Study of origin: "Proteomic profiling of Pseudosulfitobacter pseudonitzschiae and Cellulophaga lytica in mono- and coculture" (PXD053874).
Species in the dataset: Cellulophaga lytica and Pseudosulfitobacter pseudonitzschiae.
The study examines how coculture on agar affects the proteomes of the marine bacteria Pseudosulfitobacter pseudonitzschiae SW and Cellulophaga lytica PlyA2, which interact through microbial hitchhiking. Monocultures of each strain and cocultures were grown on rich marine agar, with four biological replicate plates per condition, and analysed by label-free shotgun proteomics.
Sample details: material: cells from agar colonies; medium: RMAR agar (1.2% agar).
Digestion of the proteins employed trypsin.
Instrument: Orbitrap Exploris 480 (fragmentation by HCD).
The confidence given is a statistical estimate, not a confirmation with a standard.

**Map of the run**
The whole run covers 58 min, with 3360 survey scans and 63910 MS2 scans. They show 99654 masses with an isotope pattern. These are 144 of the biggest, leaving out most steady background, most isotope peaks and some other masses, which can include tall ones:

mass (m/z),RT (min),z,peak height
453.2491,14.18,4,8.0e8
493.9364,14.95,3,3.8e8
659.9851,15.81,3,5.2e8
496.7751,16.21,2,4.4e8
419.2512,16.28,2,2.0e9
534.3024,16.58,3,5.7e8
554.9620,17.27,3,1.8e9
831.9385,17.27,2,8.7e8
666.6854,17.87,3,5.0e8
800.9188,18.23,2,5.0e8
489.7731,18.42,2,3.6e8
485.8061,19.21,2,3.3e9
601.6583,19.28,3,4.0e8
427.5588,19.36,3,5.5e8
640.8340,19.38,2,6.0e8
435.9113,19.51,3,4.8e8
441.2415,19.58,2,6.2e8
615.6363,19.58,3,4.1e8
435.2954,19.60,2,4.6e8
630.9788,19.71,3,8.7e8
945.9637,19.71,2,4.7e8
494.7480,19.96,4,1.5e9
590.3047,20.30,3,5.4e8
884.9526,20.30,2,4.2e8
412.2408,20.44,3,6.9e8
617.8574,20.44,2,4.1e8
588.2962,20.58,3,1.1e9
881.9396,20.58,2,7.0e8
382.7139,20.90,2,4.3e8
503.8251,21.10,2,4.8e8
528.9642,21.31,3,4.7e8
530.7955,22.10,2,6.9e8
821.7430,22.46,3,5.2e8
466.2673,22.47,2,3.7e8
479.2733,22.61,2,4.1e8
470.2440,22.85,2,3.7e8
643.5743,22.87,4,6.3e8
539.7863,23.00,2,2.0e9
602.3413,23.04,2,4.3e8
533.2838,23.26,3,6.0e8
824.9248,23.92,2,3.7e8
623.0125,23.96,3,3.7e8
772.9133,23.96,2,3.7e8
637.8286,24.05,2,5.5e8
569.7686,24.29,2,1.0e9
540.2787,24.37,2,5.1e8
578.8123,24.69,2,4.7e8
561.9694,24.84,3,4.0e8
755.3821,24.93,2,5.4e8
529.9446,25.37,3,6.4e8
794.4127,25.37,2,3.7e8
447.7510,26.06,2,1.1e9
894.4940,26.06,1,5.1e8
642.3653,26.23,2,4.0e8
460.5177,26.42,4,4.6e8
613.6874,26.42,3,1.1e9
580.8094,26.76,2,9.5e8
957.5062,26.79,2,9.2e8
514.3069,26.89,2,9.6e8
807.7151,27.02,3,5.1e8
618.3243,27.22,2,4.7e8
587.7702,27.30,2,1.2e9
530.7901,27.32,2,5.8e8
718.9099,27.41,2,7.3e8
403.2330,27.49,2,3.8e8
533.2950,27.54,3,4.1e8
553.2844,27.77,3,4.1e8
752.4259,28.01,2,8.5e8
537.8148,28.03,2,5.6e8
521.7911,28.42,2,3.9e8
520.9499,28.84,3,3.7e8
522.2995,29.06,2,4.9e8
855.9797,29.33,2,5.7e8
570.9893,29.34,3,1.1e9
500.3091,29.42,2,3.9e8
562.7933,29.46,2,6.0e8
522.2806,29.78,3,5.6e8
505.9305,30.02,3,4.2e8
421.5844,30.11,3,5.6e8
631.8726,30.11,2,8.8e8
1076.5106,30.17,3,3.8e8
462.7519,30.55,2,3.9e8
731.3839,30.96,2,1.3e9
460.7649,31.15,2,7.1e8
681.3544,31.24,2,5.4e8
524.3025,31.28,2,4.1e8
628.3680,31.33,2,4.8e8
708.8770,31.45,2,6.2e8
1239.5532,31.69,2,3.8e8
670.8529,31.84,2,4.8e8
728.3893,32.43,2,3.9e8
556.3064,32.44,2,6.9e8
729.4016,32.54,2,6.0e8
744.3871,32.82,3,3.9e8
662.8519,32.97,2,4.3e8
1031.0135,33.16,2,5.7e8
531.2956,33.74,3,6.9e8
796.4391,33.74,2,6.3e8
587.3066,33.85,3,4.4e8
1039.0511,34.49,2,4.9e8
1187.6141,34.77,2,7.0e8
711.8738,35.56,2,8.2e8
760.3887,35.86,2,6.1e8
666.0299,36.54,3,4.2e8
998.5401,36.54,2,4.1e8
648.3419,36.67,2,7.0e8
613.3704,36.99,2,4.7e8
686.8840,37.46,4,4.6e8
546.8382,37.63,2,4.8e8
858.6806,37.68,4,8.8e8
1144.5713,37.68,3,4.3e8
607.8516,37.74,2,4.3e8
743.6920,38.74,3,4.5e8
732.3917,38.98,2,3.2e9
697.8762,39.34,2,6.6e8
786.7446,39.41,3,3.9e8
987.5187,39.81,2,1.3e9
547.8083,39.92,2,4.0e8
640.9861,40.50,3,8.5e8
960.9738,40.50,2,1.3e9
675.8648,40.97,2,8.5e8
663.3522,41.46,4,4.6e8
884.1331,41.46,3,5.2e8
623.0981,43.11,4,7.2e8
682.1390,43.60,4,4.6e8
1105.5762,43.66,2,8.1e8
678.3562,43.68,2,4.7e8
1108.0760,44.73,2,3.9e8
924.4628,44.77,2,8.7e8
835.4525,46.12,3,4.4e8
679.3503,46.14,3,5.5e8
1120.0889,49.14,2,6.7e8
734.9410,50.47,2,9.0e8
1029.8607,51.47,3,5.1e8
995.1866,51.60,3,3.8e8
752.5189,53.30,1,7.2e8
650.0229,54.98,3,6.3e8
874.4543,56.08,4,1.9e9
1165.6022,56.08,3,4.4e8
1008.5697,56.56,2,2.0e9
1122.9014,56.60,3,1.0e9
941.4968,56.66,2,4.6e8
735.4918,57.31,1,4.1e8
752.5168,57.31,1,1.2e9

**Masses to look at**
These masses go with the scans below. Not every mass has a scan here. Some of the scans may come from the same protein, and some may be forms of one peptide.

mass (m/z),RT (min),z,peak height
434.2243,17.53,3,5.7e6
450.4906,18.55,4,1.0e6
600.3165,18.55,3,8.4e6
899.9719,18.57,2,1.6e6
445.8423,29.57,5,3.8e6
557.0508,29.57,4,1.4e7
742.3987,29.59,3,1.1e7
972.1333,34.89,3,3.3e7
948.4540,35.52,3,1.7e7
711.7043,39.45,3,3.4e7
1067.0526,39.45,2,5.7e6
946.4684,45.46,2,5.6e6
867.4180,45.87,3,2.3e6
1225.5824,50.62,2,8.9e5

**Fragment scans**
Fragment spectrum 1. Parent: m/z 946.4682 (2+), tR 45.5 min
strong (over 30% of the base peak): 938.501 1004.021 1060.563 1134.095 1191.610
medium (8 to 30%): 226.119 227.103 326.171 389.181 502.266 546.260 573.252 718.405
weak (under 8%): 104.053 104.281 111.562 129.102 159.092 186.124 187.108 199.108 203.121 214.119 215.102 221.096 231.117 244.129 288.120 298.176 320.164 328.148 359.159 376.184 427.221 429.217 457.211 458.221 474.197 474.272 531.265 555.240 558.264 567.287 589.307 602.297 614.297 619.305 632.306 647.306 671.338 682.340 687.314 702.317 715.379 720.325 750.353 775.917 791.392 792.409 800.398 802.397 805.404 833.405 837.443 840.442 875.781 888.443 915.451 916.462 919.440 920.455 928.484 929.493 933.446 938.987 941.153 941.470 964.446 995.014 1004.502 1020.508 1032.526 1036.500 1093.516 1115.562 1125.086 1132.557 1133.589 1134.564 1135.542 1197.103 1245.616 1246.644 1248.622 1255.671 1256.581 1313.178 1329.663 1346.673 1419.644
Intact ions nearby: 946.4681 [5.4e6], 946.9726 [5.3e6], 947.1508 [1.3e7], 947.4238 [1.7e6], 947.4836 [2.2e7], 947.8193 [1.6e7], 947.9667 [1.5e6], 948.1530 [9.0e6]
Identified fragments:
ion	m/z
y_2 +MA	221.096
y_3 +V	320.164
y_5 +PE	546.260
y_6 +T	647.306
y_8 +QL	888.443
b_2 +NV	214.119
b_5 +PQY	602.297
b_6 +I	715.379
b_7 +S	802.397
b_8 +M	933.446
b_9 +A	1004.502
b_10 +Q	1132.557
b_11 +L	1245.616
b_12 +T	1346.673
y_9-18	941.470
b_8-18	915.451
b_12-17	1329.663
a_2	186.124
imm M	104.053
First choice: NVPQYISMAQLTPEVMA [highly likely, 90%]

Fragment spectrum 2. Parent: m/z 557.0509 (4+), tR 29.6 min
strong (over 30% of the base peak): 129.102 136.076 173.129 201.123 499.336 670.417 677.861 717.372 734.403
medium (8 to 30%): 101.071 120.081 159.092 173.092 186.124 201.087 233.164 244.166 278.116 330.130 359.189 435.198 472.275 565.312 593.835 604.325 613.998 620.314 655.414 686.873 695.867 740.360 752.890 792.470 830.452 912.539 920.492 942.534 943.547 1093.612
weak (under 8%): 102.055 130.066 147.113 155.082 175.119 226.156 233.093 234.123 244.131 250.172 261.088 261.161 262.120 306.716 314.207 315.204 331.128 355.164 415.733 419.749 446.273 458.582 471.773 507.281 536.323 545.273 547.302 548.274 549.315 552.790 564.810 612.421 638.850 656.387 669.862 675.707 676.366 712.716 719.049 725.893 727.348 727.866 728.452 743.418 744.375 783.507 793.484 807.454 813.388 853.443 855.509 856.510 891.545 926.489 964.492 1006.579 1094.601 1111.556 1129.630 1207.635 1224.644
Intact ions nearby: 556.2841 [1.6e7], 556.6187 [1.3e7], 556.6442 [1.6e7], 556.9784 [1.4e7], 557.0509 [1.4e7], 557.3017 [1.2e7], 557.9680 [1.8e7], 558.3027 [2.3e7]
Identified fragments:
ion	m/z
y_1 +R	175.119
y_3 +ME	435.198
y_5 +GK	620.314
y_6 +P	717.372
y_6^2	359.189
y_7 +L	830.452
y_7^2	415.733
y_8 +I	943.547
y_8^2	472.275
y_9^2 +K	536.323
y_10^2 +D	593.835
y_11^2 +W	686.873
y_12^2 +I	743.418
y_13^2 +Q	807.454
y_15^2 +PE	920.492
y_15^3	613.998
y_17^3 +GK	675.707
b_2 +AE	201.087
b_7	740.360
b_8 +I	853.443
y_11-18^2	677.861
y_12-18^2	734.403
a_2	173.092
prec-17^4	552.790
internal PEQ	355.164
imm Q	101.071
imm E	102.055
imm W	159.092
First choice: AEGKPEQIWDKILPGKMER [almost certain, 99%]
Another precursor seems to contribute: TVLFNSDVHVGLAAPK [z=3] - y_1 147.113, b_2 201.123, y_2 244.166, b_3 314.207, y_3 315.204, y_7 655.414, y_8 792.470, y_9 891.545

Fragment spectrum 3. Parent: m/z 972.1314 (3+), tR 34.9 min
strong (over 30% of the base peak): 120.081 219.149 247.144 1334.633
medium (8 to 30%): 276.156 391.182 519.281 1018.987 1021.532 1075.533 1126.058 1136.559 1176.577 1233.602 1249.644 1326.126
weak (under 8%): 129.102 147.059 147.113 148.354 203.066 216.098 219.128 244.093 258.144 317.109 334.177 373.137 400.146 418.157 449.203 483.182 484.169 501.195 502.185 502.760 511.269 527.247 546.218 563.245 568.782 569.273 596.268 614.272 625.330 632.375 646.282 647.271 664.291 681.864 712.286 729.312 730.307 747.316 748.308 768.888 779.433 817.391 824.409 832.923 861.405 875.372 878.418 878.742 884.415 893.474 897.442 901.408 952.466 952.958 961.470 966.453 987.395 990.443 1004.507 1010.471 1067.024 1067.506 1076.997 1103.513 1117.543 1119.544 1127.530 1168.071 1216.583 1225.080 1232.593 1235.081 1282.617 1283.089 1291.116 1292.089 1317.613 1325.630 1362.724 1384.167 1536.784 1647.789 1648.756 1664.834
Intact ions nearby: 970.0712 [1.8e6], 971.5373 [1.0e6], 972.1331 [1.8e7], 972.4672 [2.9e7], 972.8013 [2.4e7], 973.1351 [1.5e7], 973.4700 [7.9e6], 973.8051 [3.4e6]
Identified fragments:
ion	m/z
y_1 +K	147.113
y_2 +E	276.156
y_3 +D	391.182
y_4 +K	519.281
y_6 +FI	779.433
y_7 +N	893.474
y_8 +Q	1021.532
y_8^2	511.269
y_9 +D	1136.559
y_9^2	568.782
y_10 +L	1249.644
y_10^2	625.330
y_11 +L	1362.724
y_11^2	681.864
y_12 +C[+71.0371]	1536.784
y_12^2	768.888
y_13 +Q	1664.834
y_13^2	832.923
y_14^2 +E	897.442
y_15^2 +Q	961.470
y_16^2 +D	1018.987
y_17^2 +L	1075.533
y_18^2 +T	1126.058
y_19^2 +T	1176.577
y_20^2 +N	1233.602
y_21^2 +D	1291.116
y_22^2 +S	1334.633
y_23^2 +V	1384.167
b_2 +FV	247.144
b_3 +S	334.177
b_4 +D	449.203
b_5 +N	563.245
b_6 +T	664.291
b_8 +TL	878.418
y_1-18	129.102
y_2-18	258.144
y_8-17	1004.507
y_8-17^2	502.760
y_9-17	1119.544
y_13-17	1647.789
y_13-17^2	824.409
y_15-18^2	952.466
y_15-17^2	952.958
y_16-17^2	1010.471
y_17-17^2	1067.024
y_18-17^2	1117.543
y_19-17^2	1168.071
y_20-17^2	1225.080
y_21-17^2	1282.617
y_22-18^2	1325.630
y_22-17^2	1326.126
b_5-17	546.218
b_6-18	646.282
b_6-17	647.271
b_7-17	748.308
b_8-17	861.405
b_10-18	1103.513
a_2	219.149
prec-17^3	966.453
internal SD	203.066
internal NT	216.098
internal DQ	244.093
internal SDN	317.109
internal DQE	373.137
internal SDNT	418.157
internal DQEQ	501.195
imm F	120.081
First choice: FVSDNTTLDQEQC[+71.0371]LLDQNFIKDEK [highly likely, 90%]

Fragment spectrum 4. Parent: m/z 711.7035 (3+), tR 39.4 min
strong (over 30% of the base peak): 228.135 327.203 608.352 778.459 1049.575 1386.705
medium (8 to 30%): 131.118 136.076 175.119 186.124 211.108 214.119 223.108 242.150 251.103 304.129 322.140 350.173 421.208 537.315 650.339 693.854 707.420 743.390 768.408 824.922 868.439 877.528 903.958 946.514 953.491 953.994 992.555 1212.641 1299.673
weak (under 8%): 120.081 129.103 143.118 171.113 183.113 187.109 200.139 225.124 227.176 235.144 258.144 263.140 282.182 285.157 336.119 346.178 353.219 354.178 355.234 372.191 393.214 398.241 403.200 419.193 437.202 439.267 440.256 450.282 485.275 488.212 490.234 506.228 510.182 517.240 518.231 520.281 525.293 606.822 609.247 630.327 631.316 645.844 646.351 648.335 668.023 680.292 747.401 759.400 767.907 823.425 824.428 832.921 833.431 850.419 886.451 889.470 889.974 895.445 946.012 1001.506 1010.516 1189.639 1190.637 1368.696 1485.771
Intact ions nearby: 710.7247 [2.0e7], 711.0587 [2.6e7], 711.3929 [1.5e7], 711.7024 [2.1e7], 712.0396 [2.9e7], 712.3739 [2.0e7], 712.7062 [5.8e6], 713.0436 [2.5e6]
Identified fragments:
ion	m/z
y_1 +R	175.119
y_3 +FK	450.282
y_4 +S	537.315
y_5 +A	608.352
y_6 +V	707.420
y_7 +A	778.459
y_8 +V	877.528
y_8^2	439.267
y_9 +D	992.555
y_10 +G	1049.575
y_10^2	525.293
y_11 +Y	1212.641
y_11^2	606.822
y_12 +S	1299.673
y_12^2	650.339
y_13 +S	1386.705
y_13^2	693.854
y_14 +V	1485.771
y_14^2	743.390
y_15^2 +Y	824.922
y_16^2 +S	868.439
y_17^2 +A	903.958
y_18^2 +V	953.491
y_19^2 +N	1010.516
b_2 +IN	228.135
b_3 +V	327.203
b_4 +A	398.241
b_5 +S	485.275
b_6 +Y	648.335
b_7 +V	747.401
y_13-18	1368.696
y_17-17^2	895.445
y_19-18^2	1001.506
b_2-17	211.108
b_6-18	630.327
b_6-17	631.316
a_2	200.139
internal VA-28	143.118
internal VA	171.113
internal NV-28	186.124
internal VS	187.109
internal NV	214.119
internal SY-28	223.108
internal YV-28	235.144
internal AVA	242.150
internal SY	251.103
internal VAS	258.144
internal YV	263.140
internal NVA	285.157
internal ASY-18	304.129
internal ASY	322.140
internal YGD	336.119
internal SYV	350.173
internal NVAS	372.191
internal VASY	421.208
internal SYVS	437.202
imm F	120.081
imm Y	136.076
y_18^2 M+1	953.994
First choice: INVASYVSSYGDVAVASFKR [almost certain, 99%]

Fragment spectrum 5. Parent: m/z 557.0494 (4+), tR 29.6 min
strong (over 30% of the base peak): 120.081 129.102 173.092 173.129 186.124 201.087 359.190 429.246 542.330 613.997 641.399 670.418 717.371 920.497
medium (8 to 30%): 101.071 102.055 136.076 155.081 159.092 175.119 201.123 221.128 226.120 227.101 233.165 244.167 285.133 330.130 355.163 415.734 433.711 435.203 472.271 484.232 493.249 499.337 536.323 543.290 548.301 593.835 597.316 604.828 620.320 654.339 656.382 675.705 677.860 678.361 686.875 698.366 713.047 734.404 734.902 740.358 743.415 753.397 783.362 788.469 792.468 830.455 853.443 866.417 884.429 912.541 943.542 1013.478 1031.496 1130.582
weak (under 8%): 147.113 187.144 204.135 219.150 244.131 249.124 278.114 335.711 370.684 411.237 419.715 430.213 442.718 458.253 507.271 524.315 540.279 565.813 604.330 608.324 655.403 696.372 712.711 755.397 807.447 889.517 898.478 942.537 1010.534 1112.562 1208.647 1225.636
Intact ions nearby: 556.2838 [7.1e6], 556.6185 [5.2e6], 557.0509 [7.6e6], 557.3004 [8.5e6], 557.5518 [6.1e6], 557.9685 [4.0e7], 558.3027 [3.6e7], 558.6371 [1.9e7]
The same precursor as scan 2 and at about the same time. The peaks in common include scan 2's y_9^2, y_10^2, y_11^2, y_12^2, y_13^2, y_15^2, y_15^3 and y_17^3.
Identified fragments:
ion	m/z
y_1 +R	175.119
y_3 +ME	435.203
y_5 +GK	620.320
y_6 +P	717.371
y_6^2	359.190
y_7 +L	830.455
y_7^2	415.734
y_8 +I	943.542
y_8^2	472.271
y_9^2 +K	536.323
y_10^2 +D	593.835
y_11^2 +W	686.875
y_11^3	458.253
y_12^2 +I	743.415
y_13^2 +Q	807.447
y_15^2 +PE	920.497
y_15^3	613.997
y_17^3 +GK	675.705
b_2 +AE	201.087
b_7	740.358
b_7^2	370.684
b_8 +I	853.443
b_12^2	698.366
y_11-17^2	678.361
y_12-17^2	734.902
a_2	173.092
internal PEQ	355.163
internal IWDK	543.290
imm Q	101.071
imm E	102.055
imm W	159.092
First choice: AEGKPEQIWDKILPGKMER [almost certain, 99%]
Another precursor seems to contribute: FHAQLGETFVLPQGK [z=3] - y_1 147.113, y_2 204.135, b_2 285.133, y_4 429.246, b_4 484.232, y_5 542.330, b_5 597.316, y_6 641.399, b_6 654.339, y_7 788.469, b_8 884.429, y_8 889.517, b_9 1031.496

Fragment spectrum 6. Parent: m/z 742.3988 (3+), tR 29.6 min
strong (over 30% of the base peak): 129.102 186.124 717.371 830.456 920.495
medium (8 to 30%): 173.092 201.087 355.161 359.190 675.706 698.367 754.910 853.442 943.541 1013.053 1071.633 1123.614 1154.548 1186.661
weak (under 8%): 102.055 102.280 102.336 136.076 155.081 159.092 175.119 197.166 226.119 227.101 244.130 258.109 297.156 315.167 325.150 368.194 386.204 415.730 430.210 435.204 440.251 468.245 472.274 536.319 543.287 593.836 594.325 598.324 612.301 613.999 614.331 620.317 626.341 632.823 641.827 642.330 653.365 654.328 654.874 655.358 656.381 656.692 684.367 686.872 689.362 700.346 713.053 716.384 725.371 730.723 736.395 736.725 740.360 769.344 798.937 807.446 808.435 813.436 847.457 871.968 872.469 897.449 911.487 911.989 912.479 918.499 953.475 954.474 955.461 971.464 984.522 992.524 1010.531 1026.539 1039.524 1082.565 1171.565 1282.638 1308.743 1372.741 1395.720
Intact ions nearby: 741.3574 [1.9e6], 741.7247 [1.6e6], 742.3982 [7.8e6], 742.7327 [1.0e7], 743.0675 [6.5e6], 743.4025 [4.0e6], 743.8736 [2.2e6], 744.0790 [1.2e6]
Same neutral mass as scan 2, at another charge and at about the same time. Shared peaks include that scan's y_8, y_8^2, y_9^2, y_10^2, y_11^2, y_13^2, y_15^2 and y_17^3.
Identified fragments:
ion	m/z
y_1 +R	175.119
y_3 +ME	435.204
y_5 +GK	620.317
y_6 +P	717.371
y_6^2	359.190
y_7 +L	830.456
y_7^2	415.730
y_8 +I	943.541
y_8^2	472.274
y_9 +K	1071.633
y_9^2	536.319
y_10 +D	1186.661
y_10^2	593.836
y_11 +W	1372.741
y_11^2	686.872
y_13^2 +QI	807.446
y_14^2 +E	871.968
y_15^2 +P	920.495
y_16^3 +K	656.692
y_17^2 +G	1013.053
y_17^3	675.706
b_2 +AE	201.087
b_3 +G	258.109
b_4 +K	386.204
b_6 +PE	612.301
b_7 +Q	740.360
b_8 +I	853.442
b_9 +W	1039.524
b_10 +D	1154.548
b_11 +K	1282.638
b_11^2	641.827
b_12 +I	1395.720
b_12^2	698.367
b_13^2 +L	754.910
y_6-17	700.346
y_7-17	813.436
y_13-17^2	798.937
y_15-18^2	911.487
y_15-17^2	911.989
b_4-18	368.194
b_11-18^2	632.823
b_12-18^2	689.362
a_2	173.092
prec-18^3	736.395
prec-17^3	736.725
internal PG	155.081
internal GK	186.124
internal PE	227.101
internal DK	244.130
internal EGK-18	297.156
internal EGK	315.167
internal PEQ	355.161
internal WDK	430.210
internal PEQI	468.245
internal PEQIW	654.328
imm E	102.055
imm W	159.092
b_11^2 M+1	642.330
y_14^2 M+1	872.469
First choice: AEGKPEQIWDKILPGKMER [almost certain, 99%]

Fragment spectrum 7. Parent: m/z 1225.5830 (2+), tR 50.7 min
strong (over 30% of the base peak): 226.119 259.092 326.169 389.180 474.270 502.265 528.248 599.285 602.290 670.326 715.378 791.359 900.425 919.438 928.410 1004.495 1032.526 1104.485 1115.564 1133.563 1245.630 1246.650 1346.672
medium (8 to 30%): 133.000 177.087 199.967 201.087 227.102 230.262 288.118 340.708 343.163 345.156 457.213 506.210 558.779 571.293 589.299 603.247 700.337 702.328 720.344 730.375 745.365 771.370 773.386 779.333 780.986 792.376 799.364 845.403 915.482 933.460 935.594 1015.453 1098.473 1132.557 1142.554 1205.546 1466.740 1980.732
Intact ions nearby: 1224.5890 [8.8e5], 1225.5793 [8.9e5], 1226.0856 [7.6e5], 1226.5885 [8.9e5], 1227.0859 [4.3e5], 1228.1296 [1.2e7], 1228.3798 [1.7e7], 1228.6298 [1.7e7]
Compared with scan 1, the neutral mass is about 558.23 Da heavier. The peaks in common include scan 1's b_5, b_6, b_8, b_9, b_10, b_11 and b_12. Shifted by that mass: that scan's y_2 to 779.333 (y_8 here), y_5 to 1104.485 (y_11 here), y_6 to 1205.546 (y_12 here).
Identified fragments:
ion	m/z
y_2 +SA	177.087
y_5 +AEE	506.210
y_8 +MAA	779.333
y_11 +PEV	1104.485
y_12 +T	1205.546
b_5	602.290
b_6 +I	715.378
b_8 +SM	933.460
b_9 +A	1004.495
b_10 +Q	1132.557
b_11 +L	1245.630
b_12 +T	1346.672
y_3-18	288.118
internal PEV	326.169
internal AAAE	343.163
internal PQY	389.180
internal PEVM	457.213
internal PQYI	502.265
internal PEVMA	528.248
internal PQYIS	589.299
internal PEVMAA	599.285
internal PQYISM	720.344
First choice: NVPQYISMAQLTPEVMAAAEESA [highly likely, 90%]

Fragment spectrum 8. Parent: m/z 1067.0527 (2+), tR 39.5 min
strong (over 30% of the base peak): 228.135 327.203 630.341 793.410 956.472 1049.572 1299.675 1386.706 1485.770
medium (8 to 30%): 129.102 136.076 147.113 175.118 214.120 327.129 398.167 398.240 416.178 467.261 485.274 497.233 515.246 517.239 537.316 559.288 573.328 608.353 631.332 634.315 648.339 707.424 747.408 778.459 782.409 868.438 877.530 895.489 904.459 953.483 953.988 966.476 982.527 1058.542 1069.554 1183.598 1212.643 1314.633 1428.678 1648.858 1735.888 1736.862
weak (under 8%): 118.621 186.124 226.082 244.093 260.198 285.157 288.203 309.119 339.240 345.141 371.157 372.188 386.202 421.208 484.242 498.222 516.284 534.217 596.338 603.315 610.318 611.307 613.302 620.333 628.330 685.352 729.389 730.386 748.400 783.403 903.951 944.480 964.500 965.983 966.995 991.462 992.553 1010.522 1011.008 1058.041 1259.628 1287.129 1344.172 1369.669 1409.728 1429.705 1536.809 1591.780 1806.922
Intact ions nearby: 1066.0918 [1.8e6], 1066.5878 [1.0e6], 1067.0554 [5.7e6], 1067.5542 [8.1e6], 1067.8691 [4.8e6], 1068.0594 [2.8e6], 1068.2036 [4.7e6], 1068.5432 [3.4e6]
Same neutral mass as scan 4, at another charge and at about the same time. Recurring here: that scan's y_11, y_12, y_13, y_14, y_16^2, y_17^2, y_18^2 and y_19^2.
Identified fragments:
ion	m/z
y_1 +R	175.118
y_4 +SFK	537.316
y_5 +A	608.353
y_6 +V	707.424
y_7 +A	778.459
y_8 +V	877.530
y_9 +D	992.553
y_10 +G	1049.572
y_11 +Y	1212.643
y_12 +S	1299.675
y_13 +S	1386.706
y_14 +V	1485.770
y_15 +Y	1648.858
y_16 +S	1735.888
y_16^2	868.438
y_17 +A	1806.922
y_17^2	903.951
y_18^2 +V	953.483
y_19^2 +N	1010.522
b_2 +IN	228.135
b_3 +V	327.203
b_4 +A	398.240
b_5 +S	485.274
b_6 +Y	648.339
b_7 +V	747.408
y_10-18^2	516.284
y_13-17	1369.669
y_13-17^2	685.352
y_18-18^2	944.480
b_5-18	467.261
b_7-18	729.389
b_7-17	730.386
prec-18^2	1058.041
prec-17^2	1058.542
internal NV-28	186.124
internal NV	214.120
internal NVA	285.157
internal NVAS	372.188
internal VASY	421.208
imm Y	136.076
y_17^2 M+1	904.459
y_18^2 M+1	953.988
First choice: INVASYVSSYGDVAVASFKR [almost certain, 99%]

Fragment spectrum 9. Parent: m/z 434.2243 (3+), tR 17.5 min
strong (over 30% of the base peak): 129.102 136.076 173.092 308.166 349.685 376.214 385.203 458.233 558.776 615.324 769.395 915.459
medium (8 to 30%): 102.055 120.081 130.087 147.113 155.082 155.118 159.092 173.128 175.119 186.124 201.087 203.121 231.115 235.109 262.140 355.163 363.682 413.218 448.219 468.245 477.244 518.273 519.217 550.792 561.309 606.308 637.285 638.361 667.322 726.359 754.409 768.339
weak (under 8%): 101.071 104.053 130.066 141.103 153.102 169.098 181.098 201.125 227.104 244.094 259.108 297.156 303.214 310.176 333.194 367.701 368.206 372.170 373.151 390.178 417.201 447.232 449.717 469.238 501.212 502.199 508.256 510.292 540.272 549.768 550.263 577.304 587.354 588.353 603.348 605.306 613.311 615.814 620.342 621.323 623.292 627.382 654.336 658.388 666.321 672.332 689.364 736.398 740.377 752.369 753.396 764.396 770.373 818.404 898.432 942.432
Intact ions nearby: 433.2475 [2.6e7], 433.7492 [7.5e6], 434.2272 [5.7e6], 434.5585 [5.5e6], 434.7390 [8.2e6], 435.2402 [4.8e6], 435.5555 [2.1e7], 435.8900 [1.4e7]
Against scan 6, the neutral mass is about 924.52 Da lighter. Recurring here: scan 6's b_2. Shifted by that mass, divided by the ion's charge: that scan's y_9 to 147.113 (y_1 here), y_10 to 262.140 (y_2 here), y_11 to 448.219 (y_3 here), y_15^2 to 458.233 (y_7^2 here), y_17^2 to 550.792 (y_9^2 here).
Identified fragments:
ion	m/z
y_1 +K	147.113
y_2 +D	262.140
y_3 +W	448.219
y_4 +I	561.309
y_5 +Q	689.364
y_6 +E	818.404
y_7 +P	915.459
y_7^2	458.233
y_9^2 +GK	550.792
b_2 +AE	201.087
y_1-18	129.102
y_1-17	130.087
y_5-17	672.332
y_7-17	898.432
y_7-17^2	449.717
y_10-18^2	606.308
a_2	173.092
internal PEQ	355.163
internal PEQI	468.245
imm Q	101.071
imm E	102.055
imm W	159.092
First choice: AEGKPEQIWDK [almost certain, 99%]

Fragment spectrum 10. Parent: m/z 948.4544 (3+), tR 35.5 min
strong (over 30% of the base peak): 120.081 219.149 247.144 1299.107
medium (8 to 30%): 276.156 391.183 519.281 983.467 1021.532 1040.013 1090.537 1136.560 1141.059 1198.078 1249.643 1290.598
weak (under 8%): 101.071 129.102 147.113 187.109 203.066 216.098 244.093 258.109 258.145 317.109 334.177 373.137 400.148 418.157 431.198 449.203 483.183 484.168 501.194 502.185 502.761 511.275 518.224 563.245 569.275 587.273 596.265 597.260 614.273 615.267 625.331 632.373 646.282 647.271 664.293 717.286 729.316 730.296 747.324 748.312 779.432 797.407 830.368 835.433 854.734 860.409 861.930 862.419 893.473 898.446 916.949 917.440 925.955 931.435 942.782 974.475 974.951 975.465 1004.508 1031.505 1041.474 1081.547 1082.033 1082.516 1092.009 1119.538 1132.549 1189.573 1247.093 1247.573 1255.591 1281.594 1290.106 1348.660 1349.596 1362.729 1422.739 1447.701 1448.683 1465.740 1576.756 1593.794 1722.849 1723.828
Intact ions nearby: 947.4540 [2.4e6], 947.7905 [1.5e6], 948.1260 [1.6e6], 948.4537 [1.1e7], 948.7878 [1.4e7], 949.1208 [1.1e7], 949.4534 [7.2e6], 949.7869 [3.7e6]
Compared with scan 3, the neutral mass is about 71.03 Da lighter. Recurring here: that scan's y_6, y_7, y_8, y_8^2, y_9, y_10, y_10^2 and y_11. Moved by the same mass, divided by the ion's charge: scan 3's y_12 to 1465.740, y_13 to 1593.794, y_13^2 to 797.407, y_14^2 to 861.930, y_15^2 to 925.955.
Identified fragments:
ion	m/z
y_1 +K	147.113
y_2 +E	276.156
y_3 +D	391.183
y_4 +K	519.281
y_6 +FI	779.432
y_7 +N	893.473
y_8 +Q	1021.532
y_8^2	511.275
y_9 +D	1136.560
y_10 +L	1249.643
y_10^2	625.331
y_11 +L	1362.729
y_12 +C	1465.740
y_13 +Q	1593.794
y_13^2	797.407
y_14 +E	1722.849
y_14^2	861.930
y_15^2 +Q	925.955
y_16^2 +D	983.467
y_17^2 +L	1040.013
y_18^2 +T	1090.537
y_19^2 +T	1141.059
y_20^2 +N	1198.078
y_21^2 +D	1255.591
y_22^2 +S	1299.107
b_2 +FV	247.144
b_3 +S	334.177
b_4 +D	449.203
b_5 +N	563.245
b_6 +T	664.293
y_1-18	129.102
y_2-18	258.145
y_8-17	1004.508
y_8-17^2	502.761
y_9-17	1119.538
y_13-17	1576.756
y_15-18^2	916.949
y_15-17^2	917.440
y_16-17^2	974.951
y_17-17^2	1031.505
y_19-17^2	1132.549
y_20-17^2	1189.573
y_21-17^2	1247.093
y_22-18^2	1290.106
y_22-17^2	1290.598
b_4-18	431.198
b_6-18	646.282
b_6-17	647.271
b_7-18	747.324
b_7-17	748.312
b_8-18	860.409
a_2	219.149
prec-17^3	942.782
internal VS	187.109
internal SD	203.066
internal NT	216.098
internal DQ	244.093
internal QE	258.109
internal SDN	317.109
internal DQE	373.137
internal SDNT	418.157
internal DQEQ	501.194
imm Q	101.071
imm F	120.081
First choice: FVSDNTTLDQEQCLLDQNFIKDEK [highly likely, 90%]

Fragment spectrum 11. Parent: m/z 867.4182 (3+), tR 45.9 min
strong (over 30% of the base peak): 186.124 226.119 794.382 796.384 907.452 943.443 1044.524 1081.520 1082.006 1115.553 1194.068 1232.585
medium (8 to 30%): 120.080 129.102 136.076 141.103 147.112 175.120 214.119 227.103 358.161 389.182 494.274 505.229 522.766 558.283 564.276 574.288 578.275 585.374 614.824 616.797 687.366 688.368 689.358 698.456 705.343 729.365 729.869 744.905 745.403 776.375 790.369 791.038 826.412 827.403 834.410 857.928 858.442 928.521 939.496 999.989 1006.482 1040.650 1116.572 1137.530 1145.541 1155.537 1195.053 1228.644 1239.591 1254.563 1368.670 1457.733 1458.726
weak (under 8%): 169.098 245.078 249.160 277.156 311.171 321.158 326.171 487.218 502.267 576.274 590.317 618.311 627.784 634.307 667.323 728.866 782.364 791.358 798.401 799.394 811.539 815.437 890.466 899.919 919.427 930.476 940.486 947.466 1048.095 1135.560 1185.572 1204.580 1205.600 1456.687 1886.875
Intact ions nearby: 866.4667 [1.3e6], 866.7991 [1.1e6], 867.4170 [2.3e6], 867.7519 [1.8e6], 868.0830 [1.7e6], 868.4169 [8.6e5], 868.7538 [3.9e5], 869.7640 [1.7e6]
Identified fragments: none made
First choice: not identified

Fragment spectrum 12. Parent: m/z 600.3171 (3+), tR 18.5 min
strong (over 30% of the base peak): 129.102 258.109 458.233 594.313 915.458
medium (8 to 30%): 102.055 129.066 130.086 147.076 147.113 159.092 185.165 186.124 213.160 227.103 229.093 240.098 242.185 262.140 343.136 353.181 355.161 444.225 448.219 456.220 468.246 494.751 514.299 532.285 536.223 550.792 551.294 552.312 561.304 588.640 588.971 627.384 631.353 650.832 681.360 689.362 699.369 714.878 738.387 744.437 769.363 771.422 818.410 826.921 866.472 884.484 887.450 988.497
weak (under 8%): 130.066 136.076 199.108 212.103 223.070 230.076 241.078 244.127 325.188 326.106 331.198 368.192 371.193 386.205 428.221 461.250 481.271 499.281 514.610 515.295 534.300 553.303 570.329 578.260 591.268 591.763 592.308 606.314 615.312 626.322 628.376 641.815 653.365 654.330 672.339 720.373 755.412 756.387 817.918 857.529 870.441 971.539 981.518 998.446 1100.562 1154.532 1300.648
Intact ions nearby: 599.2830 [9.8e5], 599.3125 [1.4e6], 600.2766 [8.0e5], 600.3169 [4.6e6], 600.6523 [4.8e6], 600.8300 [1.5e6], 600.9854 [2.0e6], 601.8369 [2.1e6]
Compared with scan 9, the neutral mass is about 498.28 Da heavier. Shared peaks include that scan's y_2, y_3, y_4, y_5, y_6, y_7, y_7^2 and y_9^2. Moved by the same mass: scan 9's b_2 to 699.369 (b_6 here).
Identified fragments:
ion	m/z
y_1 +K	147.113
y_2 +D	262.140
y_3 +W	448.219
y_4 +I	561.304
y_5 +Q	689.362
y_6 +E	818.410
y_7 +P	915.458
y_7^2	458.233
y_9^2 +GK	550.792
y_10^2 +E	615.312
y_11 +A	1300.648
y_11^2	650.832
y_12^2 +K	714.878
y_13^2 +L	771.422
b_2 +EQ	258.109
b_3 +L	371.193
b_5 +KA	570.329
b_6 +E	699.369
b_7 +G	756.387
b_8 +K	884.484
b_14^2	826.921
y_1-18	129.102
y_1-17	130.086
y_2-18	244.127
y_5-17	672.339
b_2-18	240.098
b_3-18	353.181
b_5-18	552.312
b_5-17	553.303
b_6-18	681.360
b_8-18	866.472
b_14-18^2	817.918
a_1	102.055
prec-18^3	594.313
internal GK	186.124
internal PE-28	199.108
internal PE	227.103
internal LK	242.185
internal PEQ	355.161
internal KAEG	386.205
internal PEQI	468.246
imm W	159.092
y_9^2 M+1	551.294
First choice: EQLKAEGKPEQIWDK [almost certain, 99%]

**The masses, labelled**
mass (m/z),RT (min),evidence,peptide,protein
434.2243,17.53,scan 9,AEGKPEQIWDK,tsf
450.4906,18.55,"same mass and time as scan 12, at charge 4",EQLKAEGKPEQIWDK,tsf
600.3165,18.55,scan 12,EQLKAEGKPEQIWDK,tsf
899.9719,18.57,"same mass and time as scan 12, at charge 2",EQLKAEGKPEQIWDK,tsf
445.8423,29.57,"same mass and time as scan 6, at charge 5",AEGKPEQIWDKILPGKMER,tsf
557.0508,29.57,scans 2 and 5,AEGKPEQIWDKILPGKMER,tsf
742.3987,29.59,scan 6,AEGKPEQIWDKILPGKMER,tsf
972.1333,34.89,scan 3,FVSDNTTLDQEQC[+71.0371]LLDQNFIKDEK,tsf
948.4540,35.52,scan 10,FVSDNTTLDQEQCLLDQNFIKDEK,tsf
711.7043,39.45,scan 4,INVASYVSSYGDVAVASFKR,tsf
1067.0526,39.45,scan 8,INVASYVSSYGDVAVASFKR,tsf
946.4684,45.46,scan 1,NVPQYISMAQLTPEVMA,tsf
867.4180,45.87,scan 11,not assigned,-
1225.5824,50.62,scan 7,NVPQYISMAQLTPEVMAAAEESA,tsf

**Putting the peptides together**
- Scans 1, 2, 3, 4, 5, 6, 7, 8, 9, 10 and 12: 7 peptides of Elongation factor Ts (tsf, F0RC27). These scans cover residues 227-249 and 251-317 of its 321 residues.